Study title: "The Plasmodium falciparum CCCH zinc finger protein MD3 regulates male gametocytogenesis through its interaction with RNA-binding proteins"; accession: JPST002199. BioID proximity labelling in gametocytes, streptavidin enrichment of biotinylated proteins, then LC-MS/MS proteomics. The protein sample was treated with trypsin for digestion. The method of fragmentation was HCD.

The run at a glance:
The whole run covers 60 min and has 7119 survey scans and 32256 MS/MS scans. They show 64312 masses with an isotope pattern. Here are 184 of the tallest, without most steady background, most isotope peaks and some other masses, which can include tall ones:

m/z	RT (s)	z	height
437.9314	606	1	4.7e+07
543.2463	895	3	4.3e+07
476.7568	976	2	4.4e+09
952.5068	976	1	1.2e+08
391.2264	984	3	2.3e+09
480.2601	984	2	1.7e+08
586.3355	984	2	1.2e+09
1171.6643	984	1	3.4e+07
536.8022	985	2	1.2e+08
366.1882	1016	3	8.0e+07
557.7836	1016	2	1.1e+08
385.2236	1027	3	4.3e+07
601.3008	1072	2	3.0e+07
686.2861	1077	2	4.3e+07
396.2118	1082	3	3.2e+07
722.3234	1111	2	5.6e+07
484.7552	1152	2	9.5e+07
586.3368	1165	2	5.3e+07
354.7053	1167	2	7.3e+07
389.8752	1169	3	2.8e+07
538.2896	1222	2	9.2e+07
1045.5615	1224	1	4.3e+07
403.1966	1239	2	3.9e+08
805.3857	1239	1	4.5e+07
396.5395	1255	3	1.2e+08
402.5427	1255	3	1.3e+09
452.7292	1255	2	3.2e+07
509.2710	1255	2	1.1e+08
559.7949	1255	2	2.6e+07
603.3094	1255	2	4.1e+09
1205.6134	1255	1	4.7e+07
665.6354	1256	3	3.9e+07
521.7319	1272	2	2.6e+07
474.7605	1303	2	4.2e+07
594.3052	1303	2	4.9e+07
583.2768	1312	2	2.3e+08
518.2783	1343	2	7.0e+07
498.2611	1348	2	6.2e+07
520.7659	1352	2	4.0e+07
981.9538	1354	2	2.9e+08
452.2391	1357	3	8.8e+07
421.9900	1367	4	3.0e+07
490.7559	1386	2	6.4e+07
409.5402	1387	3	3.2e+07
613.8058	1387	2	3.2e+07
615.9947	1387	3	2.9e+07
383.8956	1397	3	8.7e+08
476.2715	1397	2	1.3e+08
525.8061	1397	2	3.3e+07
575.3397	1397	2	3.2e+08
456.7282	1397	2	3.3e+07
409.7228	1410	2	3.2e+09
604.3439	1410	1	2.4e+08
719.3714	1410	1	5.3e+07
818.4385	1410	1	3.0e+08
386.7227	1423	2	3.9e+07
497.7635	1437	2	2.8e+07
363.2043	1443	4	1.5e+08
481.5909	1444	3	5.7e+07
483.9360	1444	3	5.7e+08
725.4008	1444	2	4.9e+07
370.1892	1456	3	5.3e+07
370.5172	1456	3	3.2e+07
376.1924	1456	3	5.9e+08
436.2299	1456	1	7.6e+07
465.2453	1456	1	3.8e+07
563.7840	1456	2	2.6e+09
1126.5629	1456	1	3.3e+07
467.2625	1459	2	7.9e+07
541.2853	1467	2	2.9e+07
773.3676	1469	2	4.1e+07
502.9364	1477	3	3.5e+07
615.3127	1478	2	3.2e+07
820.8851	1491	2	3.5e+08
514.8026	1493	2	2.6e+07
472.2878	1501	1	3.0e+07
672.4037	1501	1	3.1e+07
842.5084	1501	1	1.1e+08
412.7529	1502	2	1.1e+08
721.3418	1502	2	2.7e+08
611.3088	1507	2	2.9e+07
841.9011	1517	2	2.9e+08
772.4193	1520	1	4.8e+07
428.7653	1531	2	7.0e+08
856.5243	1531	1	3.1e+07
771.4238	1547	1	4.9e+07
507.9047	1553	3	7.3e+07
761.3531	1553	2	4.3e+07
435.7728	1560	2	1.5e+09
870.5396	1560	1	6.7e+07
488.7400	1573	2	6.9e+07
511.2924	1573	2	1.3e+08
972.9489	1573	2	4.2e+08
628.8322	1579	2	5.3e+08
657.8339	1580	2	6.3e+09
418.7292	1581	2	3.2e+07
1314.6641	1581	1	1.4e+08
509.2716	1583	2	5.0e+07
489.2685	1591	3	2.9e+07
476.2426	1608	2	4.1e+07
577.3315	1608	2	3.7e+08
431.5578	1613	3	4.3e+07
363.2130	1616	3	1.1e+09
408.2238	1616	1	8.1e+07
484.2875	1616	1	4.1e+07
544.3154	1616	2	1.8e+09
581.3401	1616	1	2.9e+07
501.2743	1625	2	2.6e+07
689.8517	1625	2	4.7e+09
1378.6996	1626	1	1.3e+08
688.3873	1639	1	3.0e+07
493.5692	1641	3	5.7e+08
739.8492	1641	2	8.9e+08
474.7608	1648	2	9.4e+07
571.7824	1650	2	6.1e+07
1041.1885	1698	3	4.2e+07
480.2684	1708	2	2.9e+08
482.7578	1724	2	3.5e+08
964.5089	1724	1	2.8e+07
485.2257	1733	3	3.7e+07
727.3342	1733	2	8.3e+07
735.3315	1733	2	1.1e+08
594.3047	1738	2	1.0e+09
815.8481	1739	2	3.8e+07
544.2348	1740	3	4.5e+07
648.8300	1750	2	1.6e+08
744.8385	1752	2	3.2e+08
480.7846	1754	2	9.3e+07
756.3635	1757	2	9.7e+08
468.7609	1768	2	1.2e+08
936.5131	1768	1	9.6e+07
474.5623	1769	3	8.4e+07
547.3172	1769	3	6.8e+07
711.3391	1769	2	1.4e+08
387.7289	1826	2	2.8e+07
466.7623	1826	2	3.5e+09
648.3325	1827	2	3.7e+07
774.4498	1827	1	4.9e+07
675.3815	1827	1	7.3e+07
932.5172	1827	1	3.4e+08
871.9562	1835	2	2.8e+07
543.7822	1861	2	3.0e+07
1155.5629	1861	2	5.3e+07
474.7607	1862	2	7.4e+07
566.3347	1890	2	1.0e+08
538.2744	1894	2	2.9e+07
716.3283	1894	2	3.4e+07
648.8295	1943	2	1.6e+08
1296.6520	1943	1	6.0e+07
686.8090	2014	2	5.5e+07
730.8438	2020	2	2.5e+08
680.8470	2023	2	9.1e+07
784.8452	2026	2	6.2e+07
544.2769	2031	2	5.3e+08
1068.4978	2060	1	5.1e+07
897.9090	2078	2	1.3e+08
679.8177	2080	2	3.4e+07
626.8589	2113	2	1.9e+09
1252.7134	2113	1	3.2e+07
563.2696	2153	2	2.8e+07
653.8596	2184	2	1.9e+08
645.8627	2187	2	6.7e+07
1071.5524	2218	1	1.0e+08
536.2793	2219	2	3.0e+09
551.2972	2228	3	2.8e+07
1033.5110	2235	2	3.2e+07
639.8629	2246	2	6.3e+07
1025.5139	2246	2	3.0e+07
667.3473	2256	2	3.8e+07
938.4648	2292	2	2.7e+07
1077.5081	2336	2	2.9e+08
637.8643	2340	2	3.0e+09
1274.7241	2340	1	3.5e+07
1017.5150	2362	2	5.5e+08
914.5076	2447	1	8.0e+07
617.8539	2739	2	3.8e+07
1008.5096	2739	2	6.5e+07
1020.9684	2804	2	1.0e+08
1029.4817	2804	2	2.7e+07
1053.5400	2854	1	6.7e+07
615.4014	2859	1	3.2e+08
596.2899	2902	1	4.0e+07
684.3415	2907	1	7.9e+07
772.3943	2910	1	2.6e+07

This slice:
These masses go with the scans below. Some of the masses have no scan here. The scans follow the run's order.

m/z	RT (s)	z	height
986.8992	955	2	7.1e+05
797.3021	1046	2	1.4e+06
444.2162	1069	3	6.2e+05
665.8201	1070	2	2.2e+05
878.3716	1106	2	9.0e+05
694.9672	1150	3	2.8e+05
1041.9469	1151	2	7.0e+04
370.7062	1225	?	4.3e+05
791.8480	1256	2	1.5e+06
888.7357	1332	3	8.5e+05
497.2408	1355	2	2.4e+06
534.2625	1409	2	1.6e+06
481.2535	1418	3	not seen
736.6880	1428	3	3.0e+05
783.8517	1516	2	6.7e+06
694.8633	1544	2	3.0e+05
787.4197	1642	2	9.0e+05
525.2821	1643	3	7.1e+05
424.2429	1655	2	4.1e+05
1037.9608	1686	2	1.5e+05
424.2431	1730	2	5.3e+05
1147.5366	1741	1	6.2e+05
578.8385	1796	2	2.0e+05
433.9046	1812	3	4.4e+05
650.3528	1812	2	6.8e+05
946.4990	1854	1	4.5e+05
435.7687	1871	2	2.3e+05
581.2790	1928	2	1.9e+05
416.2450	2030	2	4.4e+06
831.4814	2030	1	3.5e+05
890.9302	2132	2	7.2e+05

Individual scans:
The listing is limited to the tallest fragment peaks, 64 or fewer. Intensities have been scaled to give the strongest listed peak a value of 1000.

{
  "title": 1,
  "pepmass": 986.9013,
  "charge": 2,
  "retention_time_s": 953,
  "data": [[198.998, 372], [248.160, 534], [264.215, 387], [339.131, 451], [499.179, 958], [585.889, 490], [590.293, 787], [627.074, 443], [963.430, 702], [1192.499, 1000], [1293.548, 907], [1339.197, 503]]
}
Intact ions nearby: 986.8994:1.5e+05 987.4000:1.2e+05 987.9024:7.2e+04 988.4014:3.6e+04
First choice: ESANDYTNDNQMNNNTK
Confidence in the match: 90%
Assignments: y2 248.160, y5 590.293, y8 963.430, y10 1192.499, y11 1293.548, b5-H2O 499.179

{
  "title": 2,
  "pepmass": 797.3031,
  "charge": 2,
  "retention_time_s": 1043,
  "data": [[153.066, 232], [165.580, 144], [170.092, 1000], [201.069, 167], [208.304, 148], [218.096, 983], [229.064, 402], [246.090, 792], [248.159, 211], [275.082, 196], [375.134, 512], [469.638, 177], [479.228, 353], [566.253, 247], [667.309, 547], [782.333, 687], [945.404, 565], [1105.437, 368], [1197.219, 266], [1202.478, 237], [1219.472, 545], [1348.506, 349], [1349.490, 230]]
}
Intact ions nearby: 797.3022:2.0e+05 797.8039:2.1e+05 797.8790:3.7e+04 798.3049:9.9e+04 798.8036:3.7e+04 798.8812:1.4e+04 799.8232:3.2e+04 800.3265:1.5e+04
First choice: NMENC[Carbamidomethyl]YDTSC[Carbamidomethyl]ATK
Confidence in the match: 99%
Assignments: y2 248.159, y4 479.228, y5 566.253, y6 667.309, y7 782.333, y8 945.404, y9 1105.437, y10 1219.472, y11 1348.506, b2 246.090, b3 375.134, b2-NH3 229.064, a2 218.096, internal-NC[Carbamidomethyl] 275.082

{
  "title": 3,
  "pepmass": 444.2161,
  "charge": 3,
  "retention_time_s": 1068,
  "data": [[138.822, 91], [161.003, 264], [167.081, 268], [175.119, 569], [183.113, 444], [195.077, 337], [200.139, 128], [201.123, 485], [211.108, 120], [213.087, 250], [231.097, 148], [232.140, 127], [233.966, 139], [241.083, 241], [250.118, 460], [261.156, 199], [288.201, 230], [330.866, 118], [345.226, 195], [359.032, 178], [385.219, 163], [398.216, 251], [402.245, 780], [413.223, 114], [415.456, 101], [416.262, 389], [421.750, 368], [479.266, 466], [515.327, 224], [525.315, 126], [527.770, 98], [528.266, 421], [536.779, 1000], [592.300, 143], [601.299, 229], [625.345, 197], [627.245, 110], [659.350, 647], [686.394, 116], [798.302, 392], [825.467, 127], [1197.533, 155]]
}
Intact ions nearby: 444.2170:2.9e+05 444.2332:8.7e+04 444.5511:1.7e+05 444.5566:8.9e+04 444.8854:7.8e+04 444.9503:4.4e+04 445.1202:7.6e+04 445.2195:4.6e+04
First choice: EEDDRGNINIR
Confidence in the match: 99%
Assignments: y1 175.119, y2 288.201, y3 402.245, y4 515.327, y6 686.394, y7++ 421.750, y8++ 479.266, y9++ 536.779, y10++ 601.299, y3-NH3 385.219, y7-NH3 825.467, y9-H2O++ 527.770, y9-NH3++ 528.266, b2-H2O 241.083, b7-H2O 798.302, a2 231.097

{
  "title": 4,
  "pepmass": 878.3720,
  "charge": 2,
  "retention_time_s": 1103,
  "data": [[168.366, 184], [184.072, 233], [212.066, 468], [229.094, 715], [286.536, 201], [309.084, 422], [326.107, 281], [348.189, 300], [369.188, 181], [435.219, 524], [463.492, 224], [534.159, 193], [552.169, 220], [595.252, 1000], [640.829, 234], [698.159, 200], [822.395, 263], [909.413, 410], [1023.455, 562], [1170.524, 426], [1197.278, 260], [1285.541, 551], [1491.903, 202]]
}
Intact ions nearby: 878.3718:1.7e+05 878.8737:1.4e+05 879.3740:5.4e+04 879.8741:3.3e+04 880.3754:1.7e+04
First choice: NNNQDFNSNIC[Carbamidomethyl]SSNK
Confidence in the match: 99%
Assignments: y3 348.189, y4 435.219, y5 595.252, y8 909.413, y9 1023.455, y10 1170.524, y11 1285.541, b2 229.094, b2-NH3 212.066, b3-NH3 326.107

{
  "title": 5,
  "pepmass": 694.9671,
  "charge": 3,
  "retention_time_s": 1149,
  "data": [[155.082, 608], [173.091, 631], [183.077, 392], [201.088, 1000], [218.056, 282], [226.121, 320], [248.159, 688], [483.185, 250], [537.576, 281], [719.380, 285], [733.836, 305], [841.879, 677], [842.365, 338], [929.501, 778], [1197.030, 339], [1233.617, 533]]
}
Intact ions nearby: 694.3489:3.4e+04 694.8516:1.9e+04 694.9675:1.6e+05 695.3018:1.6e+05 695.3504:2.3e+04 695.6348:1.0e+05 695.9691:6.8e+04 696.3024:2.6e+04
First choice: EAAEGC[Carbamidomethyl]STGMC[Carbamidomethyl]PLKNNDTK
Confidence in the match: 90%
Assignments: y2 248.159, y6 719.380, y8 929.501, y15++ 841.879, b2 201.088, b2-H2O 183.077, a2 173.091

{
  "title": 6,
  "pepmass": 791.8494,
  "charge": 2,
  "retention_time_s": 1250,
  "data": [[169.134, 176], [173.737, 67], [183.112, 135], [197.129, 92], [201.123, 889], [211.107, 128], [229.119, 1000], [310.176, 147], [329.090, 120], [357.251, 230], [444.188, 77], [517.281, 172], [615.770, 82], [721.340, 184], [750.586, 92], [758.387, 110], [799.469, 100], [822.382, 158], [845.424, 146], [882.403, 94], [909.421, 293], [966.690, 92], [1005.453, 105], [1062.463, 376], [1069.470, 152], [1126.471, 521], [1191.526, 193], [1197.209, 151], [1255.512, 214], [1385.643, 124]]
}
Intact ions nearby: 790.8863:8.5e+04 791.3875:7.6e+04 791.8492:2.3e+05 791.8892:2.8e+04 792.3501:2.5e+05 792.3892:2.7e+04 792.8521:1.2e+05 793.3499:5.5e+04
First choice: EVVEGC[Carbamidomethyl]STGM[Oxidation]C[Carbamidomethyl]PLK
Confidence in the match: 99%
Assignments: y3 357.251, y4 517.281, y6 721.340, y7 822.382, y8 909.421, y10 1126.471, y11 1255.512, b2 229.119, y7-CH4SO 758.387, y8-CH4SO 845.424, y9-CH4SO 1005.453, b2-H2O 211.107, b3-H2O 310.176, a2 201.123

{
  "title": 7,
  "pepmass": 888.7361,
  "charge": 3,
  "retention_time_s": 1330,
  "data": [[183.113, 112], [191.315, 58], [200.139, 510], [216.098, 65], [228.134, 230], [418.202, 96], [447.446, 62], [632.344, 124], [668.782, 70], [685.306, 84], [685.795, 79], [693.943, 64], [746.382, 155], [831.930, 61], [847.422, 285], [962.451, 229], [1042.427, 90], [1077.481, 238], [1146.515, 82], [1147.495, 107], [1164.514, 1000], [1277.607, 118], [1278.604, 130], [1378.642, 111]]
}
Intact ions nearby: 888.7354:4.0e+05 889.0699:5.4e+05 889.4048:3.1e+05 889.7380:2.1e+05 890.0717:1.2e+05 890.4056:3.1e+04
First choice: NLNNNDNKNMNTISDDTNTINER
Confidence in the match: 90%
Assignments: y3 418.202, y5 632.344, y6 746.382, y7 847.422, y8 962.451, y9 1077.481, y10 1164.514, y11 1277.607, y12 1378.642, b2 228.134, y10-H2O 1146.515, y10-NH3 1147.495, b12-H2O++ 685.306, b12-NH3++ 685.795, a2 200.139, internal-NT 216.098, y11 M+1 1278.604

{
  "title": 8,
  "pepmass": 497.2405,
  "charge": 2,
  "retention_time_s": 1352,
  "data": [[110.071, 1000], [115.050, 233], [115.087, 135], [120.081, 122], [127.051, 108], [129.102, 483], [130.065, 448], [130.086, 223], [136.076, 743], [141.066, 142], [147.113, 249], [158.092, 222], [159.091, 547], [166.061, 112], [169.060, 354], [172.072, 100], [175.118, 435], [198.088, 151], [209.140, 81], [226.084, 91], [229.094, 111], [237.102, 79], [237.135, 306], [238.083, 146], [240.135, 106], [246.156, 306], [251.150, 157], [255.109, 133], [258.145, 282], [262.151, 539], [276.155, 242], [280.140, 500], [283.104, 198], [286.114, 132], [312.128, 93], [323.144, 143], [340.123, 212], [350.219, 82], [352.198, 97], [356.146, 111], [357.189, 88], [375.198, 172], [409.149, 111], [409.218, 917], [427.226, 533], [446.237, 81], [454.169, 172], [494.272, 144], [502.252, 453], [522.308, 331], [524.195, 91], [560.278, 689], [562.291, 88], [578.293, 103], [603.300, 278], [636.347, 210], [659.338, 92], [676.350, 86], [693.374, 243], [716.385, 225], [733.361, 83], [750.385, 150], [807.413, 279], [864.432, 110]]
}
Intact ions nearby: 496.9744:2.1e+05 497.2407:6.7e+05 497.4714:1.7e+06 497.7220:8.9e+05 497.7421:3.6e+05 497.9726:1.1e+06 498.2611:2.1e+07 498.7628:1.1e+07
First choice: EGGGGNIFSR
Confidence in the match: 99%
Assignments: y1 175.118, y2 262.151, y3 409.218, y4 522.308, y5 636.347, y6 693.374, y7 750.385, y8 807.413, y9 864.432, y1-NH3 158.092, y6-NH3 676.350, y7-NH3 733.361, b2-H2O 169.060, b3-H2O 226.084, b4-H2O 283.104, b5-H2O 340.123, b6-H2O 454.169, internal-GGG 172.072, internal-GGN 229.094, internal-GGGN 286.114, imm F 120.081

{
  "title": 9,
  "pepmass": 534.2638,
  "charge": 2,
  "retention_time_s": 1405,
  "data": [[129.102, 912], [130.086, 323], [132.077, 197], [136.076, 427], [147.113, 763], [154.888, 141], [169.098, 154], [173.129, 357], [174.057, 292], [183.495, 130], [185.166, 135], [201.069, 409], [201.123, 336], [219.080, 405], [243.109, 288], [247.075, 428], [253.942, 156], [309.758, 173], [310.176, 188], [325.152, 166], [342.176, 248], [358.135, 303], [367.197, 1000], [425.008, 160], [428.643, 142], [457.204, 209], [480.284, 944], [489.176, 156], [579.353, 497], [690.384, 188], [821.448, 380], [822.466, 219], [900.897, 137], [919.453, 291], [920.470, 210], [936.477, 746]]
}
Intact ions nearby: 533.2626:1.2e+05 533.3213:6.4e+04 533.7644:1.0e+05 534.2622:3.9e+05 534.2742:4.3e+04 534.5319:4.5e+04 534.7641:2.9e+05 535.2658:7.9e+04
First choice: MDNQVLGYK
Confidence in the match: 99%
Assignments: y1 147.113, y2 310.176, y3 367.197, y4 480.284, y5 579.353, y7 821.448, y8 936.477, b2 247.075, b4 489.176, y1-H2O 129.102, y1-NH3 130.086, y6-NH3 690.384, y8-NH3 919.453, a2 219.080, internal-NQ 243.109, internal-NQV 342.176, internal-DNQ 358.135, internal-DNQV 457.204, imm Y 136.076

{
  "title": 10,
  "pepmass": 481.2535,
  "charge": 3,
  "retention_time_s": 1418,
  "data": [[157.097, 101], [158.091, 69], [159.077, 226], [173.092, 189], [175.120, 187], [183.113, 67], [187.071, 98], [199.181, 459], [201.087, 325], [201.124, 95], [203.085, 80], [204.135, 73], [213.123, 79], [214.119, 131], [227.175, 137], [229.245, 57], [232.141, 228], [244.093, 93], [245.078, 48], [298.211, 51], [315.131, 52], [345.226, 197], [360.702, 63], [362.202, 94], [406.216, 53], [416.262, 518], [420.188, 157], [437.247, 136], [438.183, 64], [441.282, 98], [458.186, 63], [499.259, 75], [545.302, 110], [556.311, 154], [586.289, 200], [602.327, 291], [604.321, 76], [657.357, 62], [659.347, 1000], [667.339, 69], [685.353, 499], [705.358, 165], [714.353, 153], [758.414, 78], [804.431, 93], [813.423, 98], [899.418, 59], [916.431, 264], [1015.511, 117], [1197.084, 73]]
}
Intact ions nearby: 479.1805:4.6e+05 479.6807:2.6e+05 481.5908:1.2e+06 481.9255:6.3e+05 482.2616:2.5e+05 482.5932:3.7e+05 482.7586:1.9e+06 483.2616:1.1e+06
First choice: unknown

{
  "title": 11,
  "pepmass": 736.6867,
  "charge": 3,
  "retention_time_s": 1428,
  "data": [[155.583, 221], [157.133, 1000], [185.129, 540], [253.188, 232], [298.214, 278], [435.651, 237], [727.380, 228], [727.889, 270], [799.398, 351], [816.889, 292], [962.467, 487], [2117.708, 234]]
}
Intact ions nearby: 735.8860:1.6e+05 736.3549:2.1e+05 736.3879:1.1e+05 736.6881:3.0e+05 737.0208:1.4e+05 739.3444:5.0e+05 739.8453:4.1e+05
First choice: ALIYDNNNNNVYTHNVNSK at M+1
Confidence in the match: 55%
Assignments: y7 799.398, y8 962.467, b2 185.129, b3 298.214, a2 157.133

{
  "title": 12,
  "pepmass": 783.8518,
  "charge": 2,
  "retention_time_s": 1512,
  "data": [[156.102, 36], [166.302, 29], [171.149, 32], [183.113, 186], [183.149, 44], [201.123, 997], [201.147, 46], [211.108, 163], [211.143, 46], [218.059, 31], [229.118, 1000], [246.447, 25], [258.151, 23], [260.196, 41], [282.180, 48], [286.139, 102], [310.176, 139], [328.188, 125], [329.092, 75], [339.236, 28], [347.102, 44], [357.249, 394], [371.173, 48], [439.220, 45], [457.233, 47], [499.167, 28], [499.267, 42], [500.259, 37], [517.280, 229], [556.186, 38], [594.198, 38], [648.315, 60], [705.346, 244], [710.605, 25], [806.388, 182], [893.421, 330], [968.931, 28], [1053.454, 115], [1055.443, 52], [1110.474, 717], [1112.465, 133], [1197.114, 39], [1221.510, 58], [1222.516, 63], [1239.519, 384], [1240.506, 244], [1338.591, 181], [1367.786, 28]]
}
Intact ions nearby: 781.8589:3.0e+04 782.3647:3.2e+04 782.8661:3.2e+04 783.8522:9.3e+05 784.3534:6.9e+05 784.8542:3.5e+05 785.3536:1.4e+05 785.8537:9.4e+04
Relative to scan 6, this peptide measures about 16.00 Da lighter. The peaks in common include scan 6's b2, y3 and y4. Moved by the same mass: that scan's y6 to 705.346, y7 to 806.388, y8 to 893.421, y10 to 1110.474, y11 to 1239.519.
First choice: EVVEGC[Carbamidomethyl]STGMC[Carbamidomethyl]PLK
Confidence in the match: 99%
Assignments: y2 260.196, y3 357.249, y4 517.280, y5 648.315, y6 705.346, y7 806.388, y8 893.421, y9 1053.454, y10 1110.474, y11 1239.519, y12 1338.591, b2 229.118, b3 328.188, b4 457.233, y3-H2O 339.236, y4-H2O 499.267, y4-NH3 500.259, y11-H2O 1221.510, b2-H2O 211.108, b3-H2O 310.176, b4-H2O 439.220, a2 201.123, internal-PL-CO 183.149, internal-PL 211.143, internal-GC[Carbamidomethyl] 218.059, internal-VEG 286.139, internal-EGC[Carbamidomethyl]-H2O 329.092, internal-EGC[Carbamidomethyl] 347.102, internal-C[Carbamidomethyl]PL 371.173, y11-H2O M+1 1222.516

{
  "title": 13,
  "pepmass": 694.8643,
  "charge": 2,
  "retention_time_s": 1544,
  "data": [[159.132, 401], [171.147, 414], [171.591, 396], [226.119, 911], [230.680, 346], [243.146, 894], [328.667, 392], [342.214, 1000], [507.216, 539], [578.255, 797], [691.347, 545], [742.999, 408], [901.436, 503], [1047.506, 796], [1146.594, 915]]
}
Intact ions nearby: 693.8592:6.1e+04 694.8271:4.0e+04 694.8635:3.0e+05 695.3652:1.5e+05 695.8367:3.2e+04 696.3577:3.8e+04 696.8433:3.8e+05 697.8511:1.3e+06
First choice: NKVEQVIAECQK
Confidence in the match: 90%
Assignments: y4 507.216, y5 578.255, y6 691.347, y9 1047.506, y10 1146.594, b2 243.146, b3 342.214, y8-NH3 901.436, b2-NH3 226.119

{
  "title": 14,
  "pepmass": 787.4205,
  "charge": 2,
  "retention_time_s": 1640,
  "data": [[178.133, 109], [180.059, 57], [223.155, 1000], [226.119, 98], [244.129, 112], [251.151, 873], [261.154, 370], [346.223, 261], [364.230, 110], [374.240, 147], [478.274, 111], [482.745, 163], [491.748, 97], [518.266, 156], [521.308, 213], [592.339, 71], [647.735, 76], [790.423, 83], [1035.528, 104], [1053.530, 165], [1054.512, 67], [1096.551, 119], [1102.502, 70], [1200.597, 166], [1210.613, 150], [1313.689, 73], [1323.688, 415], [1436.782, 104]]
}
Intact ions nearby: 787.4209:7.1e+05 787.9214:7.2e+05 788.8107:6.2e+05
First choice: HLLNTSTNTAFLNK
Confidence in the match: 99%
Assignments: y2 261.154, y3 374.240, y4 521.308, y5 592.339, y10 1096.551, y11 1210.613, y12 1323.688, y13 1436.782, b2 251.151, b3 364.230, b4 478.274, b9++ 491.748, b10 1053.530, b11 1200.597, b12 1313.689, y2-NH3 244.129, y7-NH3 790.423, b3-H2O 346.223, b9-H2O++ 482.745, b10-H2O 1035.528, b10-H2O++ 518.266, a2 223.155

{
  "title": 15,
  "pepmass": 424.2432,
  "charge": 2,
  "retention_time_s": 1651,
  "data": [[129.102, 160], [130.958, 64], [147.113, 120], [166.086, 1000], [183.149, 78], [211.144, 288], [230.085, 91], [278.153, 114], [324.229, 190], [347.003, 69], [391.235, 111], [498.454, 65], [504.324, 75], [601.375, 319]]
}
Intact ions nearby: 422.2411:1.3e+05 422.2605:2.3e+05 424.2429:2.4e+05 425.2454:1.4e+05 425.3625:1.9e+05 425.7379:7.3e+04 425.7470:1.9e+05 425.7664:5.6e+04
First choice: VM[Oxidation]PLLMK
Confidence in the match: 99%
Assignments: y1 147.113, y2 278.153, y3 391.235, y4 504.324, y5 601.375, y1-H2O 129.102, internal-PLL 324.229

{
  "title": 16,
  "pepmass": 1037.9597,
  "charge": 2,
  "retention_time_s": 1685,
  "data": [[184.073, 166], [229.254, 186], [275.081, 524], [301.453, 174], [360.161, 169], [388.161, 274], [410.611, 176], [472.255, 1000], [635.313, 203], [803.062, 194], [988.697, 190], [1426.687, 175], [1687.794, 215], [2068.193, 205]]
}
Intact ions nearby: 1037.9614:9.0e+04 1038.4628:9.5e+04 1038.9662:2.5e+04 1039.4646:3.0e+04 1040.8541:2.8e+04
First choice: C[Carbamidomethyl]NISSSLNNSEFSYPNNK
Confidence in the match: 90%
Assignments: y4 472.255, y5 635.313, y12 1426.687, b2 275.081, b3 388.161

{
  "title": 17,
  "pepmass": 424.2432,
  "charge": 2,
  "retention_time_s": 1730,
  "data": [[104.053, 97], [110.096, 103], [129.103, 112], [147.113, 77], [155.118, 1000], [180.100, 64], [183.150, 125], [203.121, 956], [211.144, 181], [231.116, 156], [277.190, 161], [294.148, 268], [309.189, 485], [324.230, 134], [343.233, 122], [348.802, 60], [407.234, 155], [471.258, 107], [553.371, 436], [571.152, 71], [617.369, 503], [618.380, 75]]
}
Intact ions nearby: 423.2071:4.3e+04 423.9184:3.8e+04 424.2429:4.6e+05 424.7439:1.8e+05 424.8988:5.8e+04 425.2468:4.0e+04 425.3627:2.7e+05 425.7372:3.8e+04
First choice: VMPLLM[Oxidation]K
Confidence in the match: 95%
Assignments: y1 147.113, y2 294.148, y3 407.234, y5 617.369, y5++ 309.189, b2 231.116, y1-H2O 129.103, y3-CH4SO 343.233, y5-CH4SO 553.371, y5-CH4SO++ 277.190, a2 203.121, internal-PL-CO 183.150, internal-PL 211.144, internal-PLL 324.230, imm M 104.053

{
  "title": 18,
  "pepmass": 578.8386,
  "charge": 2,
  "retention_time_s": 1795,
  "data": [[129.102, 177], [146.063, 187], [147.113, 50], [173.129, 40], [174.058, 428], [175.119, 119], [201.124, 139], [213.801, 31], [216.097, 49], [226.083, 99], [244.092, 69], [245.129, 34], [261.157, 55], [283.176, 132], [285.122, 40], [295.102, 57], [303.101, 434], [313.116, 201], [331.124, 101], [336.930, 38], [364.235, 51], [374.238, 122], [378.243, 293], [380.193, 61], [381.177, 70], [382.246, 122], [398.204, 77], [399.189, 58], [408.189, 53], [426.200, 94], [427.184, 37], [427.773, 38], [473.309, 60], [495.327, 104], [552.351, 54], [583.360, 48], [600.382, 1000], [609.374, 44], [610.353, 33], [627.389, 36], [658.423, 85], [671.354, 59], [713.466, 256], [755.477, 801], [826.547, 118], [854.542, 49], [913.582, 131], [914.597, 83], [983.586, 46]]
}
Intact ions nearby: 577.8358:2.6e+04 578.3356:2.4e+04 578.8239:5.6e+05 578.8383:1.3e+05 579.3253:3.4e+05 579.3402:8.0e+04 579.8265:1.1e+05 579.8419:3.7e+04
First choice: ENSLLPSLKR
Confidence in the match: 99%
Assignments: y1 175.119, y5 600.382, y6 713.466, y7 826.547, y8 913.582, b2 244.092, b3 331.124, y5-NH3 583.360, b2-H2O 226.083, b3-H2O 313.116, b4-H2O 426.200, b4-NH3 427.184, a2 216.097

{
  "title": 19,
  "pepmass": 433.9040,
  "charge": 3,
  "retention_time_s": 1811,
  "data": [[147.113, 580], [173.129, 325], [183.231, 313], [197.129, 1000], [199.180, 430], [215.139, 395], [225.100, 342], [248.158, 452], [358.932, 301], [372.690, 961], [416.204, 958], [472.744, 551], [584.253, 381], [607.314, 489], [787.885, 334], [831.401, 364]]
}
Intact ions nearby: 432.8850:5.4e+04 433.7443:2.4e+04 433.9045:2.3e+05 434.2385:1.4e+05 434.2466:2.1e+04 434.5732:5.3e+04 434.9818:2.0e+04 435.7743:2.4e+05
First choice: ELLLSHDMITK
Confidence in the match: 99%
Assignments: y1 147.113, y2 248.158, y5 607.314, y6++ 372.690, y7 831.401, y7++ 416.204, y8++ 472.744, a2 215.139

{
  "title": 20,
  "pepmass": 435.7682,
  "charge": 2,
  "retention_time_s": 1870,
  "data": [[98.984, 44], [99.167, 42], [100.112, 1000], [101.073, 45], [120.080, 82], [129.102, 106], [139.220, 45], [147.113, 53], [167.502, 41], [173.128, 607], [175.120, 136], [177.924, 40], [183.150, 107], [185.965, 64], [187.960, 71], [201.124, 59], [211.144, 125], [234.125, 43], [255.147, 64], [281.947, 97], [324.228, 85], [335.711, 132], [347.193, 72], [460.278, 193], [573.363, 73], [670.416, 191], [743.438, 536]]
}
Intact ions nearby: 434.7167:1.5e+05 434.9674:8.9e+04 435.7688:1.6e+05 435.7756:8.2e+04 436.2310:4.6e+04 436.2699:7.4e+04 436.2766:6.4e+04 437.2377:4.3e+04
First choice: SLPLLAEK
Confidence in the match: 99%
Assignments: y1 147.113, y3 347.193, y4 460.278, y5 573.363, y6 670.416, y6++ 335.711, b2 201.124, y1-H2O 129.102, a2 173.128, internal-LPL 324.228

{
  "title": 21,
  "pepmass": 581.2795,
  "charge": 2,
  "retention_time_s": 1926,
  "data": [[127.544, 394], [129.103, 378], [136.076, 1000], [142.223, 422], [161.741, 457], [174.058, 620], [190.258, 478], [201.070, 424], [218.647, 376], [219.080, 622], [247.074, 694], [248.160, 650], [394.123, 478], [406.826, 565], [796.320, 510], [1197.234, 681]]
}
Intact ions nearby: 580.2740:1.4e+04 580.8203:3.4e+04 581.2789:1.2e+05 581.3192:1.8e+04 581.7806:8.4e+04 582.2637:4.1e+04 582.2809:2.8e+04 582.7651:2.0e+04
First choice: MDYDYILTK
Confidence in the match: 50%
Assignments: y2 248.160, b2 247.074, y1-H2O 129.103, a2 219.080, internal-DYD 394.123, imm Y 136.076

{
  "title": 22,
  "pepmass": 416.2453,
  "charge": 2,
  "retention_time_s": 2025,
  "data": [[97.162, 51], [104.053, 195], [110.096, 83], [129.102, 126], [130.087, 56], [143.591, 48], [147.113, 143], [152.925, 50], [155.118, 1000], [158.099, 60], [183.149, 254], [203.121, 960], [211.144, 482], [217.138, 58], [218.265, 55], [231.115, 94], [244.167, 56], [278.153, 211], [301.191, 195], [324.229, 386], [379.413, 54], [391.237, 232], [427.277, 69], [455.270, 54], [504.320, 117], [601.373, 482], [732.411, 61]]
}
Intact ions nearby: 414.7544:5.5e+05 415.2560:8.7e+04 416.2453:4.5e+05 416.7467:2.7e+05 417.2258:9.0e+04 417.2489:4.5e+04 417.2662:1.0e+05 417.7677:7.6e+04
Relative to scan 15, the neutral mass is about 16.00 Da lighter. Recurring here: scan 15's y1, y2, y3, y4 and y5.
First choice: VMPLLMK
Confidence in the match: 99%
Assignments: y1 147.113, y2 278.153, y3 391.237, y4 504.320, y5 601.373, y5++ 301.191, y6 732.411, b2 231.115, y1-H2O 129.102, y1-NH3 130.087, a2 203.121, internal-PL-CO 183.149, internal-PL 211.144, internal-PLL 324.229, internal-MPLL 455.270, imm M 104.053

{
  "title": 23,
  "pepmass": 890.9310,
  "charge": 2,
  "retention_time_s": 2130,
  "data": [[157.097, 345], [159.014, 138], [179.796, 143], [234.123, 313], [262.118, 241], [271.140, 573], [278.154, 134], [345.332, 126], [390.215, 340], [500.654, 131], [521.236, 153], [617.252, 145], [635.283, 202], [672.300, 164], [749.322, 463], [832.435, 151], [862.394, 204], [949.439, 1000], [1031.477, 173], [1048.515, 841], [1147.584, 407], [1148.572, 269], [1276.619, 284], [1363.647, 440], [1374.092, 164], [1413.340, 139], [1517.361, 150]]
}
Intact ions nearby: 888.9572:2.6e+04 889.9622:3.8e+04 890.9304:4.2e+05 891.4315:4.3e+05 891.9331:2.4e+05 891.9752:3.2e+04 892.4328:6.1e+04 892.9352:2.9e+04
First choice: GVNFSEVVSLNNNEMK
Confidence in the match: 99%
Assignments: y2 278.154, y4 521.236, y5 635.283, y6 749.322, y7 862.394, y8 949.439, y9 1048.515, y10 1147.584, y11 1276.619, y12 1363.647, b2 157.097, b3 271.140, b8 832.435, y9-NH3 1031.477, b6-NH3 617.252, internal-NF-CO 234.123, internal-NF 262.118

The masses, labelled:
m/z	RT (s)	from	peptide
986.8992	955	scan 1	ESANDYTNDNQMNNNTK
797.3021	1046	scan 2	NMENC[Carbamidomethyl]YDTSC[Carbamidomethyl]ATK
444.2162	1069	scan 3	EEDDRGNINIR
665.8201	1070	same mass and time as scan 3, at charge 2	EEDDRGNINIR
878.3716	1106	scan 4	NNNQDFNSNIC[Carbamidomethyl]SSNK
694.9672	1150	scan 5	EAAEGC[Carbamidomethyl]STGMC[Carbamidomethyl]PLKNNDTK
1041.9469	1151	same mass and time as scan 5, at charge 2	EAAEGC[Carbamidomethyl]STGMC[Carbamidomethyl]PLKNNDTK
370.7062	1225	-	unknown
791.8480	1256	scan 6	EVVEGC[Carbamidomethyl]STGM[Oxidation]C[Carbamidomethyl]PLK
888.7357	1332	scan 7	NLNNNDNKNMNTISDDTNTINER
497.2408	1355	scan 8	EGGGGNIFSR
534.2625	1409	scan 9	MDNQVLGYK
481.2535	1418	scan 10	unknown
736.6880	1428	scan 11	ALIYDNNNNNVYTHNVNSK at M+1 (uncertain)
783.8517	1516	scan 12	EVVEGC[Carbamidomethyl]STGMC[Carbamidomethyl]PLK
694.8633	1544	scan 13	NKVEQVIAECQK
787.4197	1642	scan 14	HLLNTSTNTAFLNK
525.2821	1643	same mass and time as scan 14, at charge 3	HLLNTSTNTAFLNK
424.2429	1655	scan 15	VM[Oxidation]PLLMK
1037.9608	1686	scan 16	C[Carbamidomethyl]NISSSLNNSEFSYPNNK
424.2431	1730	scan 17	VMPLLM[Oxidation]K
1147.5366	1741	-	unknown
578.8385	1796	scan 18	ENSLLPSLKR
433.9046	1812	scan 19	ELLLSHDMITK
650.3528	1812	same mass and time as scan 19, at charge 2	ELLLSHDMITK
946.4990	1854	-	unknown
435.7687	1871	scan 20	SLPLLAEK
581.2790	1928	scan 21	MDYDYILTK (uncertain)
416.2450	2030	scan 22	VMPLLMK
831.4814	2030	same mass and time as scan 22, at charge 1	VMPLLMK
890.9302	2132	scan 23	GVNFSEVVSLNNNEMK